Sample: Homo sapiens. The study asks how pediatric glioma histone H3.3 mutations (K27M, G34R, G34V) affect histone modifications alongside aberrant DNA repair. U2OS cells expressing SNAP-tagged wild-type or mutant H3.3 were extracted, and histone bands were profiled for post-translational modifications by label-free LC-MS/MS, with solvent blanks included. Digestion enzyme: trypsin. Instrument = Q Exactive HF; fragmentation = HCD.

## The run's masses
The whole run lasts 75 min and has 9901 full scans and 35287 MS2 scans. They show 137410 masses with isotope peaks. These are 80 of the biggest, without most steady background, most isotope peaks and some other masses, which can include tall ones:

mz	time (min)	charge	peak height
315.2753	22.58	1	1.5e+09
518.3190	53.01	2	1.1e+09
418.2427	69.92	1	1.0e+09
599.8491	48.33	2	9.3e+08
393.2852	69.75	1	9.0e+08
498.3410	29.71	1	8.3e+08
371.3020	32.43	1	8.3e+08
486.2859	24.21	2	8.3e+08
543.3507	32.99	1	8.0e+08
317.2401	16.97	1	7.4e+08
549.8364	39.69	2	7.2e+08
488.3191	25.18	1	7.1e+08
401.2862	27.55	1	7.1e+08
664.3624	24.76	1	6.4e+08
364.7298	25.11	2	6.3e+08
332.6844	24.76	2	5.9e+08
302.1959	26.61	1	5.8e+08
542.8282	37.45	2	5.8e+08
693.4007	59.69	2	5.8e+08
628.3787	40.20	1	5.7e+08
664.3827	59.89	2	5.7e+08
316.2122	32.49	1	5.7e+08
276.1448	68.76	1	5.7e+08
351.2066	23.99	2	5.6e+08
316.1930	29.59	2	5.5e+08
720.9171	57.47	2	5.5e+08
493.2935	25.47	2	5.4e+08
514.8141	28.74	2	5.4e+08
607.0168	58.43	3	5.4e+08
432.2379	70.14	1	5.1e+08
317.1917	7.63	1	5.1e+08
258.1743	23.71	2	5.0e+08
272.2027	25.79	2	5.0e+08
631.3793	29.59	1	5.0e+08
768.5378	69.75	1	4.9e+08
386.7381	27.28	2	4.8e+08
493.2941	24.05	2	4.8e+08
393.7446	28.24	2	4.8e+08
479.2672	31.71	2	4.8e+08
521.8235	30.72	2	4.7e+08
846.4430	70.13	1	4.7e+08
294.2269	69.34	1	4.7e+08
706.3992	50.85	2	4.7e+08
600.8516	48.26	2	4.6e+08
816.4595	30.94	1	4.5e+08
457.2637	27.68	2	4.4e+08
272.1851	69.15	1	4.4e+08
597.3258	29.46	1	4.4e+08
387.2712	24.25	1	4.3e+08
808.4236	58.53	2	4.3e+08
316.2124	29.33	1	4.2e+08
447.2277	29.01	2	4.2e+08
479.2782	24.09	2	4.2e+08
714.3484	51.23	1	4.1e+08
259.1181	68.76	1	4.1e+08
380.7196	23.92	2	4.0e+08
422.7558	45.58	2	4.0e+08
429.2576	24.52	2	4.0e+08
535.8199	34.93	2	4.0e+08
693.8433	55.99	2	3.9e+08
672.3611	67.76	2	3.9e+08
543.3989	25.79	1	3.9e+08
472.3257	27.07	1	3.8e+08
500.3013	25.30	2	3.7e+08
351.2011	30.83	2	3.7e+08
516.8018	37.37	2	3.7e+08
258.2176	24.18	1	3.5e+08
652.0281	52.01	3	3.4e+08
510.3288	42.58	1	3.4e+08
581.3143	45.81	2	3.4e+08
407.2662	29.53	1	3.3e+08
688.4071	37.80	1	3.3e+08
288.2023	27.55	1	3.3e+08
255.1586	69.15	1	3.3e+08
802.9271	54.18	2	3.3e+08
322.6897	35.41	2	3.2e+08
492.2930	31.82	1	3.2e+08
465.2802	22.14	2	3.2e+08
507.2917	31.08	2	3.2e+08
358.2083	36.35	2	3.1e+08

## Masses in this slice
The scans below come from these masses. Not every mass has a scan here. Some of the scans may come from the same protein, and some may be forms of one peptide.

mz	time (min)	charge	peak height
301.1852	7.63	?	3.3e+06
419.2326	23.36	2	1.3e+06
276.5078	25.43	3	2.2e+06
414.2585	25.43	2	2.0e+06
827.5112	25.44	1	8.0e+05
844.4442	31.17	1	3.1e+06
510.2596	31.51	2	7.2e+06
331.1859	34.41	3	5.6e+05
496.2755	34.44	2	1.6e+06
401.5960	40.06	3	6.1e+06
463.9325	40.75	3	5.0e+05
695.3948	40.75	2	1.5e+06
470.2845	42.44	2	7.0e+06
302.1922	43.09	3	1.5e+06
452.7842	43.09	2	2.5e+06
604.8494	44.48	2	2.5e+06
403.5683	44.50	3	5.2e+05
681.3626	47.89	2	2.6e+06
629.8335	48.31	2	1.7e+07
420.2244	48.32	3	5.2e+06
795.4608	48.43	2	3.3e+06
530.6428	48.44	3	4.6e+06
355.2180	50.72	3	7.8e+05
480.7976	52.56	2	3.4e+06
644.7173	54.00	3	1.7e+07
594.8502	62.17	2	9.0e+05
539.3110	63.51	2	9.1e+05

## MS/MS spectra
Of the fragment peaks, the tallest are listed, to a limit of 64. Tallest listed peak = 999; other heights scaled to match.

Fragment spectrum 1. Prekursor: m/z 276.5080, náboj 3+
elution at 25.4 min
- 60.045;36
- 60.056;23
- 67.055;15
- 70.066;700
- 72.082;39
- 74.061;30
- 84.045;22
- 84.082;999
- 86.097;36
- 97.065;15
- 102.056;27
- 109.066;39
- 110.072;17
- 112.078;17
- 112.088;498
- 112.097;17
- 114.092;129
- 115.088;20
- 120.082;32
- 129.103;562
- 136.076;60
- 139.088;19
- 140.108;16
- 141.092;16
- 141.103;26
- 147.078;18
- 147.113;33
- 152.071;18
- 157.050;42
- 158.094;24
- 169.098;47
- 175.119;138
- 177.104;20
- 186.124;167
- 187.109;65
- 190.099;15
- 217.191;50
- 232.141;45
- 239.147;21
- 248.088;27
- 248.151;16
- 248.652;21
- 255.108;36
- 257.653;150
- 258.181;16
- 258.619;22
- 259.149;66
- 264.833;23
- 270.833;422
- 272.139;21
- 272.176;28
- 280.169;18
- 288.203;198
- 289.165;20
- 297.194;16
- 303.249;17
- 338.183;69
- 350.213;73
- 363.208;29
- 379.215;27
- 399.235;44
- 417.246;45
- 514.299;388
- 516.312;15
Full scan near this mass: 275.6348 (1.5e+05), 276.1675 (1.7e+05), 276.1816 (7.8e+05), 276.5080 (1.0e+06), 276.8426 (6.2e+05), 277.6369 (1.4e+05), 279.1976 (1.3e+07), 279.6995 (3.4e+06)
Fragment matches: y1 175.119 | y2 288.203 | y3 417.246 | y4 514.299 | y4++ 257.653 | y6++ 350.213 | b2 186.124 | y1-NH3 158.094 | y3-H2O 399.235 | b2-NH3 169.098 | b3-NH3 297.194 | p-NH3+++ 270.833 | Imm-P 70.066 | Imm-E-H2O 84.045 | Imm-K-NH3 84.082 | Imm-L/I 86.097 | Imm-E 102.056 | Imm-R-NH3 112.088
Likeliest peptide: KGKPELR
How sure: very high
Other candidates: none
Protein: Large ribosomal subunit protein uL14 (RPL23, P62829)

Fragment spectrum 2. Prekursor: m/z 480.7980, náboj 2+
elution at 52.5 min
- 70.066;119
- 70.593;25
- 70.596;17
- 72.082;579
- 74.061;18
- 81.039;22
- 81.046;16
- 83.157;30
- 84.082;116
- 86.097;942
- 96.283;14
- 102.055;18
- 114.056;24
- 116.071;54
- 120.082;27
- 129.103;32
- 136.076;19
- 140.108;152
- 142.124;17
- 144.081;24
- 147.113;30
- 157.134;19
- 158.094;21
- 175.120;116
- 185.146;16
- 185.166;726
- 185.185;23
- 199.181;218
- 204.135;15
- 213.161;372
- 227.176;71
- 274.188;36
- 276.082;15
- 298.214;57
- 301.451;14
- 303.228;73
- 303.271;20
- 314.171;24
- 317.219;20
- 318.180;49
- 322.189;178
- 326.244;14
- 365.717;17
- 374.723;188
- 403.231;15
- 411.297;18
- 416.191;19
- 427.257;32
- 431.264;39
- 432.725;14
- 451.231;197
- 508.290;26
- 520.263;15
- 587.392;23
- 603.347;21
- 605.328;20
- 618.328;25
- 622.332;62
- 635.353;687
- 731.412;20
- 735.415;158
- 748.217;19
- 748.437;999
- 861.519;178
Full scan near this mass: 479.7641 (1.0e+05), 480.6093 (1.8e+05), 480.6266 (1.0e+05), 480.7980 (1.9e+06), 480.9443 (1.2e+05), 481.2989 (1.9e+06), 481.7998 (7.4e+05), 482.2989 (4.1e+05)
Fragment matches: y1 175.120 | y2 322.189 | y3 451.231 | y4 635.353 | y4++ 318.180 | y5 748.437 | y5++ 374.723 | y6 861.519 | y6++ 431.264 | b2 213.161 | b3 326.244 | y1-NH3 158.094 | y4-NH3 618.328 | y5-NH3 731.412 | y5-H2O++ 365.717 | a2 185.166 | internal LI-CO 199.181 | internal LI 227.176 | internal IK(prop) 298.214 | internal K(prop)E 314.171 | internal LIK(prop) 411.297 | internal IK(prop)E 427.257 | Imm-V 72.082 | Imm-L/I 86.097 | Imm-E 102.055 | Imm-F 120.082
Likeliest peptide: VLIK(prop)EFR
How sure: high
Other candidates: none
Protein: Phosphatidylinositol transfer protein beta isoform (PITPNB, P48739)

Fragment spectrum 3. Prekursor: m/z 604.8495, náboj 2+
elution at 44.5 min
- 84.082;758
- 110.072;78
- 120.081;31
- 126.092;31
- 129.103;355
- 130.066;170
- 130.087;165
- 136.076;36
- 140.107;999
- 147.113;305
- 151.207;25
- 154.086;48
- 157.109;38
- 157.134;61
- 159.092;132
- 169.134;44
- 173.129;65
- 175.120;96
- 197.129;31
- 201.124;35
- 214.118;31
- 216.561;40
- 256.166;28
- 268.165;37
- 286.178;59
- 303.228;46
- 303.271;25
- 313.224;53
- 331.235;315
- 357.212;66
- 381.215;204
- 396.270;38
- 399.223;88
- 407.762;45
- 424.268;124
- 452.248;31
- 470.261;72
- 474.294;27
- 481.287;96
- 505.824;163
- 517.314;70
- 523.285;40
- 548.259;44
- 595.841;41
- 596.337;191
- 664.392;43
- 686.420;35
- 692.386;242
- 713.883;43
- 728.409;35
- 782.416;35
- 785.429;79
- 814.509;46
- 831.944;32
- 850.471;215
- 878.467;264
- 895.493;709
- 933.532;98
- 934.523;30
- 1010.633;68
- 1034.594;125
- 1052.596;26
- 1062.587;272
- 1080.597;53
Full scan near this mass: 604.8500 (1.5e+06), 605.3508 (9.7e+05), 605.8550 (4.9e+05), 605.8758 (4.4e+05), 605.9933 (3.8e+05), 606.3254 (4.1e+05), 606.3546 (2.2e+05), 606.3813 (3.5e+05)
Fragment matches: y1 147.113 | y2 331.235 | y3 517.314 | y5 728.409 | y6 785.429 | y9 1052.596 | b4 424.268 | b5 481.287 | b7 692.386 | b8 878.467 | b9 1062.587 | y1-H2O 129.103 | y1-NH3 130.087 | y2-H2O 313.224 | b9-NH3++ 523.285 | a4 396.270 | a7 664.392 | a8 850.471 | a9 1034.594 | p-H2O++ 595.841 | p-NH3++ 596.337 | internal GPL 268.165 | Imm-K-NH3 84.082 | Imm-W 159.092
Likeliest peptide: RGPLGPNWK(prop)K
How sure: high
Other candidates: none
Protein: Phosphatidylinositol transfer protein beta isoform (PITPNB, P48739)

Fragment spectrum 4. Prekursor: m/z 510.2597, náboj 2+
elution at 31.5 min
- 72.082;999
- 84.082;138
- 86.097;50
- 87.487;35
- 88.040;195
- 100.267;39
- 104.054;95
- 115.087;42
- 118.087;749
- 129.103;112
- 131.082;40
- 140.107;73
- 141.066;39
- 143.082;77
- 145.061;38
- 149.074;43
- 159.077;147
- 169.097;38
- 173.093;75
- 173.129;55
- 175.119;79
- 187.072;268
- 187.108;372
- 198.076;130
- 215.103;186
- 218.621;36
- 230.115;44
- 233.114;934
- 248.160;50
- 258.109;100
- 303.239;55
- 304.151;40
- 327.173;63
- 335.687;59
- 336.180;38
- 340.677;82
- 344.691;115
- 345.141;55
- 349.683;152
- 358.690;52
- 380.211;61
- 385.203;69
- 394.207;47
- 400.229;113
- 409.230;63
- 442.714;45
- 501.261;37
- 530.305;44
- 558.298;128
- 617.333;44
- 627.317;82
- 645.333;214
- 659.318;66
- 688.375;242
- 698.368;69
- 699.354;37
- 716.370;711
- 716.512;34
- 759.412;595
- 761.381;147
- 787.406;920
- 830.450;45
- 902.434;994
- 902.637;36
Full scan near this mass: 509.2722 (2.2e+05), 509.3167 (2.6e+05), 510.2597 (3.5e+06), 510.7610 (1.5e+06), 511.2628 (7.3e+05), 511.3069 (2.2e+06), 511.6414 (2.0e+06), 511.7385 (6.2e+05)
Fragment matches: y1 118.087 | y2 233.114 | y3 304.151 | b2 145.061 | b4 400.229 | b6 558.298 | b7 645.333 | b8 716.370 | b8++ 358.690 | b9 787.406 | b9++ 394.207 | b10 902.434 | y2-H2O 215.103 | b7-H2O 627.317 | b8-H2O++ 349.683 | b9-H2O++ 385.203 | b10-H2O++ 442.714 | a6 530.305 | a7 617.333 | a8 688.375 | a9 759.412 | internal AA-CO 115.087 | internal GT-CO 131.082 | internal GT-H2O 141.066 | internal AA 143.082 | internal GT 159.077 | internal SV-H2O 169.097 | internal AD 187.072 | internal SV 187.108 | internal SAA 230.115 | internal AAD 258.109 | internal SAAD 345.141 | Imm-V 72.082 | Imm-D 88.040
Likeliest peptide: GSVRGTSAADV
How sure: very high
Other candidates: none
Protein: Phosphatidylinositol transfer protein beta isoform (PITPNB, P48739)

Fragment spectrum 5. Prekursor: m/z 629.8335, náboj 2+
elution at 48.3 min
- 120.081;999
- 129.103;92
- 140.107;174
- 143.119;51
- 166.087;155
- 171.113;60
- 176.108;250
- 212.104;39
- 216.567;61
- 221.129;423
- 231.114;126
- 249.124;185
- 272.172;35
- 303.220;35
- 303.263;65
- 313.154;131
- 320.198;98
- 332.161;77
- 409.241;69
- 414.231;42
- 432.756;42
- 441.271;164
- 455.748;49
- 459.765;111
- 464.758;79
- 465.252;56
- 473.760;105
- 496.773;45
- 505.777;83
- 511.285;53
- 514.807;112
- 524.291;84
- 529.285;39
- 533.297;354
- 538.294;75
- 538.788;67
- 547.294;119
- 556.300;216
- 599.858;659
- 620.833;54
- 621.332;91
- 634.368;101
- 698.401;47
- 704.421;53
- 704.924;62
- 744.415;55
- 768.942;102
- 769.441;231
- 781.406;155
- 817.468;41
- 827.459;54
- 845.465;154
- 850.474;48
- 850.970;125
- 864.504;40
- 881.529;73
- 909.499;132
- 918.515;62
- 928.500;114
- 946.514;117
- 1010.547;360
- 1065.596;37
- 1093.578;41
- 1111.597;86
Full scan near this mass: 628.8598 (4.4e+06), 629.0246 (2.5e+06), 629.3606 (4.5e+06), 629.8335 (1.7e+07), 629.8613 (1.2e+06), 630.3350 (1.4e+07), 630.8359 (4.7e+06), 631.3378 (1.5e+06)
Fragment matches: y1 166.087 | y2 313.154 | y6 781.406 | y7 909.499 | y8 1010.547 | y8++ 505.777 | y9 1111.597 | y9++ 556.300 | b2 249.124 | b5 634.368 | b7 845.465 | b8 946.514 | b8++ 473.760 | b9 1093.578 | b9++ 547.294 | y8-H2O++ 496.773 | b2-H2O 231.114 | b3-H2O 332.161 | b7-H2O 827.459 | b7-H2O++ 414.231 | b8-H2O 928.500 | b8-H2O++ 464.758 | b8-NH3++ 465.252 | b9-H2O++ 538.294 | b9-NH3++ 538.788 | a2 221.129 | a7 817.468 | a8 918.515 | p-H2O++ 620.833 | internal PN 212.104 | Imm-F 120.081
Likeliest peptide: FTTKRPNTFF
How sure: very high
Other candidates: none
Protein: Large ribosomal subunit protein eL20 (RPL18A, Q02543)

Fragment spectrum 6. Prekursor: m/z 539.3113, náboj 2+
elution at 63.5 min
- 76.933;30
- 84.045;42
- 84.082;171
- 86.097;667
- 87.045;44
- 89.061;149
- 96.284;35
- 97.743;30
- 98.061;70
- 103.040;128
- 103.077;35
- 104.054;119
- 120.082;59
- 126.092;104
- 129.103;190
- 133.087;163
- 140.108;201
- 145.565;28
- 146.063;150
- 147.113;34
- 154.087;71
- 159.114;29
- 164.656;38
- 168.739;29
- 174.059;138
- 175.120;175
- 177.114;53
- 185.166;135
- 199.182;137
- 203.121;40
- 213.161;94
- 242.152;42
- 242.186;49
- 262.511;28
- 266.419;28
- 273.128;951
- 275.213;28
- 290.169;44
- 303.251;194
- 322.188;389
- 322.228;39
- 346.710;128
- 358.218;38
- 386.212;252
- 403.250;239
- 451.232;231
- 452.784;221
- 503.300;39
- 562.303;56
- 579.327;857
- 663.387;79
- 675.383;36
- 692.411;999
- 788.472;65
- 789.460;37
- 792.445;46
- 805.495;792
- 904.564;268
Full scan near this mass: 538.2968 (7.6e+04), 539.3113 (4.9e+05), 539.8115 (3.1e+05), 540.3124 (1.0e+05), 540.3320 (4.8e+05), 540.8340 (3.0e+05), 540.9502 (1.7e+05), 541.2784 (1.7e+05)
Relative to scan 2, this peptide measures about 117.03 Da heavier. Recurring here: that scan's y1, y2 and y3.
Fragment matches: y1 175.120 | y2 322.188 | y3 451.232 | y4 579.327 | y4++ 290.169 | y5 692.411 | y5++ 346.710 | y6 805.495 | y6++ 403.250 | y7 904.564 | y7++ 452.784 | b1 174.059 | b2 273.128 | b3 386.212 | y4-NH3 562.303 | y5-NH3 675.383 | y6-NH3 788.472 | a1 146.063 | a3 358.218 | internal VL-CO 185.166 | internal VL 213.161 | internal IK 242.186 | Imm-E-H2O 84.045 | Imm-K-NH3 84.082 | Imm-L/I 86.097 | Imm-M 104.054 | Imm-F 120.082
Likeliest peptide: (ac)-MVLIKEFR
How sure: very high
Other candidates: none
Protein: Phosphatidylinositol transfer protein beta isoform (PITPNB, P48739)

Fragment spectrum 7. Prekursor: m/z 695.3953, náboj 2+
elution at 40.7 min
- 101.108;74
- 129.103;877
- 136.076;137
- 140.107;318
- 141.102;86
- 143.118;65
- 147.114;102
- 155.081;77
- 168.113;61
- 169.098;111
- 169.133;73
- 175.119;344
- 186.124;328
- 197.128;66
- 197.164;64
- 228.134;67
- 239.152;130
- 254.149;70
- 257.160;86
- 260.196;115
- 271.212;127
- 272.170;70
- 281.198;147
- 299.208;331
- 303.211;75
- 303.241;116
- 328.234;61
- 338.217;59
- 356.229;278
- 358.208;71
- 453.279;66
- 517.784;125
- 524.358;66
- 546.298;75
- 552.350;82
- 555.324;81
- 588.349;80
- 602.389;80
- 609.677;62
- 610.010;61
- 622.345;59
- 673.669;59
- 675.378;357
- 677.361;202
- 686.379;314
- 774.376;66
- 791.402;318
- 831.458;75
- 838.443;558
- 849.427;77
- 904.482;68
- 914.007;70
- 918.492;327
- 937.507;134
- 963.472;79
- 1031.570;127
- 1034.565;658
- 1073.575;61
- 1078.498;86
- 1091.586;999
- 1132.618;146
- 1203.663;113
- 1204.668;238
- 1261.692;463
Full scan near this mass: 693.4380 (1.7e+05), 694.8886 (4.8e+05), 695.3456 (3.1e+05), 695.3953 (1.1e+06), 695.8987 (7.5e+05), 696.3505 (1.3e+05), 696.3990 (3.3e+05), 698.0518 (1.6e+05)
Fragment matches: y1 175.119 | y5 588.349 | y6 675.378 | y7 838.443 | y8 937.507 | y9 1034.565 | y9++ 517.784 | y10 1091.586 | y10++ 546.298 | y11 1204.668 | y12 1261.692 | b2 186.124 | b3 299.208 | b4 356.229 | b5 453.279 | b6 552.350 | b7++ 358.208 | y10-H2O 1073.575 | y12-H2O++ 622.345 | b2-H2O 168.113 | b2-NH3 169.098 | b3-H2O 281.198 | b4-H2O 338.217 | a1 101.108 | a3 271.212 | a4 328.234 | a6 524.358 | internal GP 155.081 | internal PV-CO 169.133 | internal PV 197.128 | internal GIG 228.134 | internal GPV 254.149 | Imm-Y 136.076
Likeliest peptide: KGIGPVYSSK(prop)AAR
How sure: high
Other candidates: none
Protein: Adenylosuccinate synthetase isozyme 2 (ADSS2, P30520)

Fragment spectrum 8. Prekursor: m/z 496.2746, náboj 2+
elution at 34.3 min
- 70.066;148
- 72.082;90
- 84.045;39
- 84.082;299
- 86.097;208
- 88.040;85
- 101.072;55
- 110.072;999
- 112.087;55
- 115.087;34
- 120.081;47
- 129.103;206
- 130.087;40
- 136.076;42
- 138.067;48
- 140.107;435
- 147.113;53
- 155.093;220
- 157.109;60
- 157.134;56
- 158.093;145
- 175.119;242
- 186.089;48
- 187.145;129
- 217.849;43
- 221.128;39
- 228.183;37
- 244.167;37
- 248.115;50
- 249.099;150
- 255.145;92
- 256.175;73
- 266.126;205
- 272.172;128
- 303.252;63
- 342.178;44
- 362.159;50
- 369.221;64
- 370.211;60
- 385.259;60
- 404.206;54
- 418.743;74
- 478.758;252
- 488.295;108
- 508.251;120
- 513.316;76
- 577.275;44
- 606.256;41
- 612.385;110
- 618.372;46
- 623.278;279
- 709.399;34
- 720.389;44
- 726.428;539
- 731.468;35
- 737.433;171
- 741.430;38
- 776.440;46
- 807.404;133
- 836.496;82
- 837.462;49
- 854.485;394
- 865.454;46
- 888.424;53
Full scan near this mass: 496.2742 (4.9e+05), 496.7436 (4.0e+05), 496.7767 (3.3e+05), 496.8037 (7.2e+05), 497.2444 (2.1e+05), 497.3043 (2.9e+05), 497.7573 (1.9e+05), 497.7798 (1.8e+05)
Fragment matches: y1 175.119 | y2 272.172 | y3 385.259 | y4 513.316 | y5 612.385 | y6 726.428 | y7 854.485 | b2 266.126 | b6 720.389 | y1-H2O 157.109 | y1-NH3 158.093 | y2-NH3 255.145 | y6-NH3 709.399 | y7-NH3 837.462 | b2-H2O 248.115 | b2-NH3 249.099 | b3-H2O 362.159 | internal QNV 342.178 | Imm-P 70.066 | Imm-V 72.082 | Imm-Q-NH3 84.045 | Imm-L/I 86.097 | Imm-Q 101.072 | Imm-H 110.072 | Imm-R-NH3 112.087
Likeliest peptide: HQNVQLPR
How sure: very high
Other candidates: none
Protein: Polypyrimidine tract-binding protein 1 (PTBP1, P26599)

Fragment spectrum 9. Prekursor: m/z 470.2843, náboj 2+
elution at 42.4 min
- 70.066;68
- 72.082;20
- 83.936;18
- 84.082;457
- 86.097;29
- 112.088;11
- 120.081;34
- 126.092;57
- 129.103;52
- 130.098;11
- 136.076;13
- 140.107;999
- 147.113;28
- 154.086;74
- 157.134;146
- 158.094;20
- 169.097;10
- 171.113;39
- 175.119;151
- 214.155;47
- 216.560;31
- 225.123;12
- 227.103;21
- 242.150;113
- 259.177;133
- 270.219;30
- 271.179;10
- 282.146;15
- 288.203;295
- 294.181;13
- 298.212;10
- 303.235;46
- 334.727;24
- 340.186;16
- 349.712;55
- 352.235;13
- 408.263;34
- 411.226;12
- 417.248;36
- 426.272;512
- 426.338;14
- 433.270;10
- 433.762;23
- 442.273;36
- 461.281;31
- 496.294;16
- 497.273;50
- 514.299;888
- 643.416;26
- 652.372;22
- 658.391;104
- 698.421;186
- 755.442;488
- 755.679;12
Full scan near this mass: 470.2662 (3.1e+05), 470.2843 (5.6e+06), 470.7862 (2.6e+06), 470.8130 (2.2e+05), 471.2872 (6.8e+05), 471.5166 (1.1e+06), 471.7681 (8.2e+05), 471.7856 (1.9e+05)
Relative to scan 1, this peptide measures about 112.05 Da heavier. Shared peaks include scan 1's y1, y2, y3 and y4.
Fragment matches: y1 175.119 | y2 288.203 | y3 417.248 | y4 514.299 | y5 698.421 | y5++ 349.712 | y6 755.442 | b2 242.150 | b3 426.272 | b5 652.372 | y1-NH3 158.094 | y2-NH3 271.179 | y4-H2O 496.294 | y4-NH3 497.273 | b2-NH3 225.123 | b3-H2O 408.263 | a1 157.134 | a2 214.155 | p-H2O++ 461.281 | internal PE 227.103 | internal PEL 340.186 | internal K(prop)PE 411.226 | Imm-P 70.066 | Imm-L/I 86.097 | Imm-R-NH3 112.088
Likeliest peptide: K(prop)GK(prop)PELR
How sure: low
Other candidates: (prop)-KGK(prop)PELR (very low)
The doubt is over which residue is modified.
Protein: Large ribosomal subunit protein uL14 (RPL23, P62829)

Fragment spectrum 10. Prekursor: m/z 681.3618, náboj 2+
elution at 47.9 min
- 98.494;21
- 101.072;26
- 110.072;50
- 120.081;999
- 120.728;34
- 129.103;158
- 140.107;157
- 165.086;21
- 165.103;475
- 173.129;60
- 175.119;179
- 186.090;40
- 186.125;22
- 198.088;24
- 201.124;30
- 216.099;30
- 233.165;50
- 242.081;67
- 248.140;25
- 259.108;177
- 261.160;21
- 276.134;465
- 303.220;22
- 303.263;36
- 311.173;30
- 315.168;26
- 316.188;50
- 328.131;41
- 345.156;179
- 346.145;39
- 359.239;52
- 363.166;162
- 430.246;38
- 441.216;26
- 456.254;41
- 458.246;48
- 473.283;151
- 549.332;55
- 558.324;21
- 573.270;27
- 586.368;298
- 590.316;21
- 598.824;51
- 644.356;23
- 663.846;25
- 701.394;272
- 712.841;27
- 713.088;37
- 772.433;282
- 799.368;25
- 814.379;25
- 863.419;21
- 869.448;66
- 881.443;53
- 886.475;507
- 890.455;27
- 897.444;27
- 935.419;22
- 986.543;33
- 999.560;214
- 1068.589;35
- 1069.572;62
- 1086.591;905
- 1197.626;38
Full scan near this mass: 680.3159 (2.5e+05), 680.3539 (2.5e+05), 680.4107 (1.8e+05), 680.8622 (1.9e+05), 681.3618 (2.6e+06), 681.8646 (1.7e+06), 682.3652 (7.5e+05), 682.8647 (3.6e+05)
Fragment matches: y1 175.119 | y2 359.239 | y3 473.283 | y4 586.368 | y5 701.394 | y6 772.433 | y7 886.475 | y8 999.560 | y9 1086.591 | b2 276.134 | b3 363.166 | y3-NH3 456.254 | y7-NH3 869.448 | y9-H2O 1068.589 | y9-NH3 1069.572 | y10-NH3 1197.626 | y10-H2O++ 598.824 | b2-NH3 259.108 | b3-H2O 345.156 | b5-NH3 573.270 | a2 248.140 | internal SL-CO 173.129 | internal QS-H2O 198.088 | internal SL 201.124 | internal QS 216.099 | internal SLN 315.168 | Imm-Q 101.072 | Imm-F 120.081
Likeliest peptide: FQSLNADINK(prop)R
How sure: high
Other candidates: none
Protein: Leukocyte elastase inhibitor (SERPINB1, P30740)

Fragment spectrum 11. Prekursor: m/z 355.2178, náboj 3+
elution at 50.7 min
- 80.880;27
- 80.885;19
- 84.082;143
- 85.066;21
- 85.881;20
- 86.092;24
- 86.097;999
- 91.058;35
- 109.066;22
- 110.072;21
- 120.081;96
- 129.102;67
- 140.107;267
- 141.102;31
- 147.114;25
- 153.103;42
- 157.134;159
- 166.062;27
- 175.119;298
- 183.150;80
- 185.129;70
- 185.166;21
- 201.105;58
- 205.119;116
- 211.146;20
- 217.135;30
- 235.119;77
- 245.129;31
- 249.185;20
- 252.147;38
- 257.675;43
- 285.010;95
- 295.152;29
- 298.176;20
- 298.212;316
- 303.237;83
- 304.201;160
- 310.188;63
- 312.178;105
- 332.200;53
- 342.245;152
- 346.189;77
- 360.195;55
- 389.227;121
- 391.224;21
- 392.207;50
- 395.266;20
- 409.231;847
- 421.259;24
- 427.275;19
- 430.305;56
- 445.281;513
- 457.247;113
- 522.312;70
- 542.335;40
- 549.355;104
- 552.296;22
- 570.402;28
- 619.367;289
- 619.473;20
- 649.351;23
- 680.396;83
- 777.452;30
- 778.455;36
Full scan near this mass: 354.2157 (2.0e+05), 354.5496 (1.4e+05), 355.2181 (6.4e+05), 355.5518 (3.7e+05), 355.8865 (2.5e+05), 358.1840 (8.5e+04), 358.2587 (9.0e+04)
Fragment matches: y1 175.119 | y2 312.178 | y3 409.231 | y3++ 205.119 | y4 522.312 | y5 619.367 | y5++ 310.188 | b2 298.212 | b3 445.281 | b4 542.335 | y2-NH3 295.152 | y3-NH3 392.207 | b3-H2O 427.275 | internal PL-CO 183.150 | internal PL 211.146 | internal FP-CO 217.135 | internal PH 235.119 | internal FP 245.129 | internal K(prop)F-CO 304.201 | internal K(prop)F 332.200 | Imm-L/I 86.097 | Imm-H 110.072 | Imm-F 120.081
Likeliest peptide: IK(prop)FPLPHR
How sure: high
Other candidates: none
Protein: Large ribosomal subunit protein eL20 (RPL18A, Q02543)

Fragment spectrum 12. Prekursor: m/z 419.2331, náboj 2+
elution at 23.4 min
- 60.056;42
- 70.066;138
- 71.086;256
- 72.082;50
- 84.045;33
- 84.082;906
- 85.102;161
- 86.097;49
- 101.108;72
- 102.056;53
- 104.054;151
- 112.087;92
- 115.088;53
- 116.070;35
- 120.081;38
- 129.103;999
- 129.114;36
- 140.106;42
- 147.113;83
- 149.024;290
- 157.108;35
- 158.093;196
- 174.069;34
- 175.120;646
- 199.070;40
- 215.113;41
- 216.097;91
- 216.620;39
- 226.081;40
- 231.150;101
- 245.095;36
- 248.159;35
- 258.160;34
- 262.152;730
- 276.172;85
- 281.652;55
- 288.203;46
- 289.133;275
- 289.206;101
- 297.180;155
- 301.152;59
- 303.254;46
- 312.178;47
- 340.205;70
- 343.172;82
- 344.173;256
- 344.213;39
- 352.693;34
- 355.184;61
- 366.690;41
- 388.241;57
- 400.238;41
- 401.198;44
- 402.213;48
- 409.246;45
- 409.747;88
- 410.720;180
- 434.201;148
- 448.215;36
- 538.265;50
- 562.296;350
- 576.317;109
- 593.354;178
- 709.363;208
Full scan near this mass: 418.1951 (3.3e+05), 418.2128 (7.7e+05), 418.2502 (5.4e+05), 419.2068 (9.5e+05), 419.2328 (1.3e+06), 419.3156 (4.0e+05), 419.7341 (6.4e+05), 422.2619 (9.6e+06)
Fragment matches: y1 175.120 | y2 262.152 | y4 434.201 | y5 562.296 | y5++ 281.652 | y6 709.363 | y6++ 355.184 | b2 276.172 | b4++ 231.150 | b5 576.317 | y1-H2O 157.108 | y1-NH3 158.093 | b2-H2O 258.160 | a1 101.108 | p-NH3++ 410.720 | internal KGD 301.152 | Imm-K-NH3 84.082 | Imm-R-NH3 112.087 | Imm-F 120.081 | Imm-R 129.114
Likeliest peptide: KFKGDSR
How sure: very high
Other candidates: none
Protein: Polypyrimidine tract-binding protein 1 (PTBP1, P26599)

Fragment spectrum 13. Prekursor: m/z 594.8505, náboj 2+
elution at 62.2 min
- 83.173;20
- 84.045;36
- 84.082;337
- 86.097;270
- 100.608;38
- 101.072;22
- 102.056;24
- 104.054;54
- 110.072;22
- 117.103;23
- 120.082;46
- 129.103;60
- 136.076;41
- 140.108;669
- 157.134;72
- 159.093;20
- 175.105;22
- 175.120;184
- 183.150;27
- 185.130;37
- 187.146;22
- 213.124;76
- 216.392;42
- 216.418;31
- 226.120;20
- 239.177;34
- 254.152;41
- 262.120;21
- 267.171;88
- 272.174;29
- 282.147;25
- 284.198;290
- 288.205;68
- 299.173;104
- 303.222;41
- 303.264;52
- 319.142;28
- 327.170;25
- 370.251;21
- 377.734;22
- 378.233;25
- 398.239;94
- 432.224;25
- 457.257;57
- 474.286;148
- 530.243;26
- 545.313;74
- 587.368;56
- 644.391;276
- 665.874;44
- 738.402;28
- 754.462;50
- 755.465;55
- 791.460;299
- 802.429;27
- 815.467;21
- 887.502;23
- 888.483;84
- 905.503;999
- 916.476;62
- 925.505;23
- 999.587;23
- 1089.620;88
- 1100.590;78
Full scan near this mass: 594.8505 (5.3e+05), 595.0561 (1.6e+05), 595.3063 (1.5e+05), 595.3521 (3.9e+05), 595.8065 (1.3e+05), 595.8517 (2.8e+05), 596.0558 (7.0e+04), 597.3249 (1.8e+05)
Fragment matches: y1 175.120 | y2 288.205 | y3 474.286 | y4 587.368 | y5 644.391 | y6 791.460 | y7 905.503 | y8 1089.620 | b2 284.198 | b3 398.239 | b4 545.313 | y3-NH3 457.257 | y7-NH3 888.483 | b2-NH3 267.171 | a3 370.251 | internal NF 262.120 | internal K(prop)N 299.173 | internal NFG 319.142 | internal NFGI 432.224 | Imm-L/I 86.097 | Imm-F 120.082 | Imm-W 159.093
Likeliest peptide: VK(prop)NFGIWLR
How sure: high
Other candidates: none
Protein: Large ribosomal subunit protein eL20 (RPL18A, Q02543)

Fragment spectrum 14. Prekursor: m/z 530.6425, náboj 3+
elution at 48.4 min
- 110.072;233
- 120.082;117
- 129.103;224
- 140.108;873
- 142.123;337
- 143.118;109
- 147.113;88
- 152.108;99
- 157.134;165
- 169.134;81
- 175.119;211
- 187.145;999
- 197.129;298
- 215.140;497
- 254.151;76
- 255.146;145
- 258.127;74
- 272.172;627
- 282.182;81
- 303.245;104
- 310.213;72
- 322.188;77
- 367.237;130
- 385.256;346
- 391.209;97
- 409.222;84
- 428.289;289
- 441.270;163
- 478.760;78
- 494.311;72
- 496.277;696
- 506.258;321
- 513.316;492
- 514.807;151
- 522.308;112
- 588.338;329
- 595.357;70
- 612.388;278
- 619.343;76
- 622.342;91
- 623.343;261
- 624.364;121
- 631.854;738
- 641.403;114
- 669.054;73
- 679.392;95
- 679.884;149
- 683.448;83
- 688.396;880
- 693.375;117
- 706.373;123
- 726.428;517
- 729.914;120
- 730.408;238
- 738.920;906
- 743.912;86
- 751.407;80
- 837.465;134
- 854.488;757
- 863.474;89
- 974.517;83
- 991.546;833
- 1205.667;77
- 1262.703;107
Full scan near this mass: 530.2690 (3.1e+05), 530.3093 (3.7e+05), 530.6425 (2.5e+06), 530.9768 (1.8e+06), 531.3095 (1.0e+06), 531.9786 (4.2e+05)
Against scan 8, the neutral mass is about 598.37 Da heavier. Recurring here: scan 8's y1, y2, y3, y4, y5, y6 and y7.
Fragment matches: y1 175.119 | y2 272.172 | y3 385.256 | y4 513.316 | y5 612.388 | y6 726.428 | y7 854.488 | y8 991.546 | y8++ 496.277 | y9++ 588.338 | y10 1262.703 | y10++ 631.854 | y11++ 688.396 | y12++ 738.920 | b2 215.140 | b10 1205.667 | y2-NH3 255.146 | y5-NH3 595.357 | y7-NH3 837.465 | y8-NH3 974.517 | y10-NH3++ 623.343 | y11-H2O++ 679.392 | y11-NH3++ 679.884 | y12-H2O++ 729.914 | y12-NH3++ 730.408 | b2-H2O 197.129 | b3-H2O 310.213 | a2 187.145 | internal K(prop)H 322.188 | internal SK(prop)H-H2O 391.209 | internal SK(prop)H 409.222 | internal LSK(prop)H 522.308 | Imm-H 110.072
Likeliest peptide: ITLSK(prop)HQNVQLPR
How sure: high
Other candidates: none
Protein: Polypyrimidine tract-binding protein 1 (PTBP1, P26599)

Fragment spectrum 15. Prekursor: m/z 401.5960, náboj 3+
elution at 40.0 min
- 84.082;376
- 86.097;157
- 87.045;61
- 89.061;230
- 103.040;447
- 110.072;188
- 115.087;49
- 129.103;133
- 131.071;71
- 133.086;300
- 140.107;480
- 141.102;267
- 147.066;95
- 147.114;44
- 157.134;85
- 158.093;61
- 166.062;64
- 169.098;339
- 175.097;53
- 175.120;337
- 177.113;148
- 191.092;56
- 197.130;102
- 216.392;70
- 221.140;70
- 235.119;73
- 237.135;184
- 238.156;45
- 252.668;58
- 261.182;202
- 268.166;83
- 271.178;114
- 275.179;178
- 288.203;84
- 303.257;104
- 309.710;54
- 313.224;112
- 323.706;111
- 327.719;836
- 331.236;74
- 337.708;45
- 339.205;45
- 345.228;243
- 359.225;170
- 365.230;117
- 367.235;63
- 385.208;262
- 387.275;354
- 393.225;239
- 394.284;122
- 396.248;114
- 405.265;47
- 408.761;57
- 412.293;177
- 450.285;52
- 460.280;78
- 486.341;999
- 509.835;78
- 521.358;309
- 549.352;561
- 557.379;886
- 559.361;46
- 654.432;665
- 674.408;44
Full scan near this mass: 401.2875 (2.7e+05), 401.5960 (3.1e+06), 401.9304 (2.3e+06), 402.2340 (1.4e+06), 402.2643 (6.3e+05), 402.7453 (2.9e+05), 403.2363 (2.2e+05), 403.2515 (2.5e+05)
Fragment matches: y1 175.120 | y2 288.203 | y3 387.275 | y4 486.341 | y5 557.379 | y6 654.432 | y6++ 327.719 | y7++ 396.248 | y9++ 509.835 | b2 313.224 | b3 412.293 | b4 549.352 | b4++ 275.179 | b5++ 323.706 | b6++ 359.225 | b7++ 408.761 | y1-NH3 158.093 | y2-NH3 271.178 | b3-H2O 394.284 | a1 157.134 | a4 521.358 | internal PA-CO 141.102 | internal PA 169.098 | internal HP 235.119 | internal VH 237.135 | internal PAV 268.166 | internal KVH 365.230 | internal PAVV 367.235 | Imm-K-NH3 84.082 | Imm-L/I 86.097 | Imm-H 110.072
Likeliest peptide: K(prop)KVHPAVVIR
How sure: moderate
Other candidates: KK(prop)VHPAVVIR (very low); (prop)-KKVHPAVVIR (very low)
The doubt is over which residue is modified.
Protein: Large ribosomal subunit protein uL14 (RPL23, P62829)

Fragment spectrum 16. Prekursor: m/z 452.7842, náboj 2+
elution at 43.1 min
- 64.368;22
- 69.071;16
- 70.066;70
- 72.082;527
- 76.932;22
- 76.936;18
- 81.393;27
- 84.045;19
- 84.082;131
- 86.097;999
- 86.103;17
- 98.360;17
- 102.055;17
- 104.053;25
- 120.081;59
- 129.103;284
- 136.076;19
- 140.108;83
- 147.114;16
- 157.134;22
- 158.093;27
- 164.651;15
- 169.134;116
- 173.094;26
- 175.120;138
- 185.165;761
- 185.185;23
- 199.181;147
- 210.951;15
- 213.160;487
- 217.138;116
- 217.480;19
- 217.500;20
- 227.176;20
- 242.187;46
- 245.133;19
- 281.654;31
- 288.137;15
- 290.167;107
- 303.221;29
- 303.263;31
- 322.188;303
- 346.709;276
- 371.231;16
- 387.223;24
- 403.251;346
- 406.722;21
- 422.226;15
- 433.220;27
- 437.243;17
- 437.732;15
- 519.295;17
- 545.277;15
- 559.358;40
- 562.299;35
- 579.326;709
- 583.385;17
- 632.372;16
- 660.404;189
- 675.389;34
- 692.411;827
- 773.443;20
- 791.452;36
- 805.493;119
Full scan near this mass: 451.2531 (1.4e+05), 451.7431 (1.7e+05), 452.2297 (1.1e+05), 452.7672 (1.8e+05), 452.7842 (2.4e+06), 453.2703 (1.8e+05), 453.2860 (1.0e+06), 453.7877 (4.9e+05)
Against scan 2, the neutral mass is about 56.03 Da lighter. Shared peaks include that scan's b2, y1 and y2. Moved by the same mass, divided by the ion's charge: that scan's y4 to 579.326, y4++ to 290.167, y5 to 692.411, y5++ to 346.709, y6 to 805.493.
Fragment matches: y1 175.120 | y2 322.188 | y4 579.326 | y4++ 290.167 | y5 692.411 | y5++ 346.709 | y6 805.493 | y6++ 403.251 | b2 213.160 | b5 583.385 | y1-NH3 158.093 | y3-H2O 433.220 | y4-NH3 562.299 | y4-NH3++ 281.654 | y5-NH3 675.389 | a2 185.165 | internal LI-CO 199.181 | internal LI 227.176 | internal IK 242.187 | internal IKE 371.231 | Imm-V 72.082 | Imm-E-H2O 84.045 | Imm-K-NH3 84.082 | Imm-L/I 86.097 | Imm-E 102.055 | Imm-F 120.081
Likeliest peptide: VLIKEFR
How sure: high
Other candidates: none
Protein: Phosphatidylinositol transfer protein beta isoform (PITPNB, P48739)

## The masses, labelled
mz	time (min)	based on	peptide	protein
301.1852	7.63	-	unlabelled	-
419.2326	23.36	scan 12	KFKGDSR	PTBP1
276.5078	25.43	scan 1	KGKPELR	RPL23
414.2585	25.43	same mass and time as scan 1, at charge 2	KGKPELR	RPL23
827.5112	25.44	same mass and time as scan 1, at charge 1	KGKPELR	RPL23
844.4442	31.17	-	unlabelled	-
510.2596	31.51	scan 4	GSVRGTSAADV	PITPNB
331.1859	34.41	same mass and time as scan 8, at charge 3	HQNVQLPR	PTBP1
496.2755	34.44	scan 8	HQNVQLPR	PTBP1
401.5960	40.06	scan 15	K(prop)KVHPAVVIR (site uncertain)	RPL23
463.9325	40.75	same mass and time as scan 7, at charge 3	KGIGPVYSSK(prop)AAR	ADSS2
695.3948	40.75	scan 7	KGIGPVYSSK(prop)AAR	ADSS2
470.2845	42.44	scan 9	K(prop)GK(prop)PELR (site uncertain)	RPL23
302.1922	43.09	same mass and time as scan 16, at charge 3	VLIKEFR	PITPNB
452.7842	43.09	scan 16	VLIKEFR	PITPNB
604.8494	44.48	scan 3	RGPLGPNWK(prop)K	PITPNB
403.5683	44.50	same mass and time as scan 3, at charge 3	RGPLGPNWK(prop)K	PITPNB
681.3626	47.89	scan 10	FQSLNADINK(prop)R	SERPINB1
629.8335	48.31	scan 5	FTTKRPNTFF	RPL18A
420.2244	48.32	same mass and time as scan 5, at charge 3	FTTKRPNTFF	RPL18A
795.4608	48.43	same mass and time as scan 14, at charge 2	ITLSK(prop)HQNVQLPR	PTBP1
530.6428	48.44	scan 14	ITLSK(prop)HQNVQLPR	PTBP1
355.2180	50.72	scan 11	IK(prop)FPLPHR	RPL18A
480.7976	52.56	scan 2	VLIK(prop)EFR	PITPNB
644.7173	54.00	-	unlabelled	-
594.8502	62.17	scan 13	VK(prop)NFGIWLR	RPL18A
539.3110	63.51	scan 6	(ac)-MVLIKEFR	PITPNB

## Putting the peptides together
- Scans 1, 9 and 15: 2 peptides of Large ribosomal subunit protein uL14 (RPL23, P62829). These scans cover residues 67-83 of its 140 residues.
- Scans 2, 3, 4, 6 and 16: 4 peptides of Phosphatidylinositol transfer protein beta isoform (PITPNB, P48739). These scans cover residues 1-8, 170-179 and 261-271 of its 271 residues.
- Scans 5, 11 and 13: 3 peptides of Large ribosomal subunit protein eL20 (RPL18A, Q02543). These scans cover residues 75-83, 150-157 and 167-176 of its 176 residues.
- Scans 8, 12 and 14: 3 peptides of Polypyrimidine tract-binding protein 1 (PTBP1, P26599). These scans cover residues 46-52 and 432-444 of its 557 residues.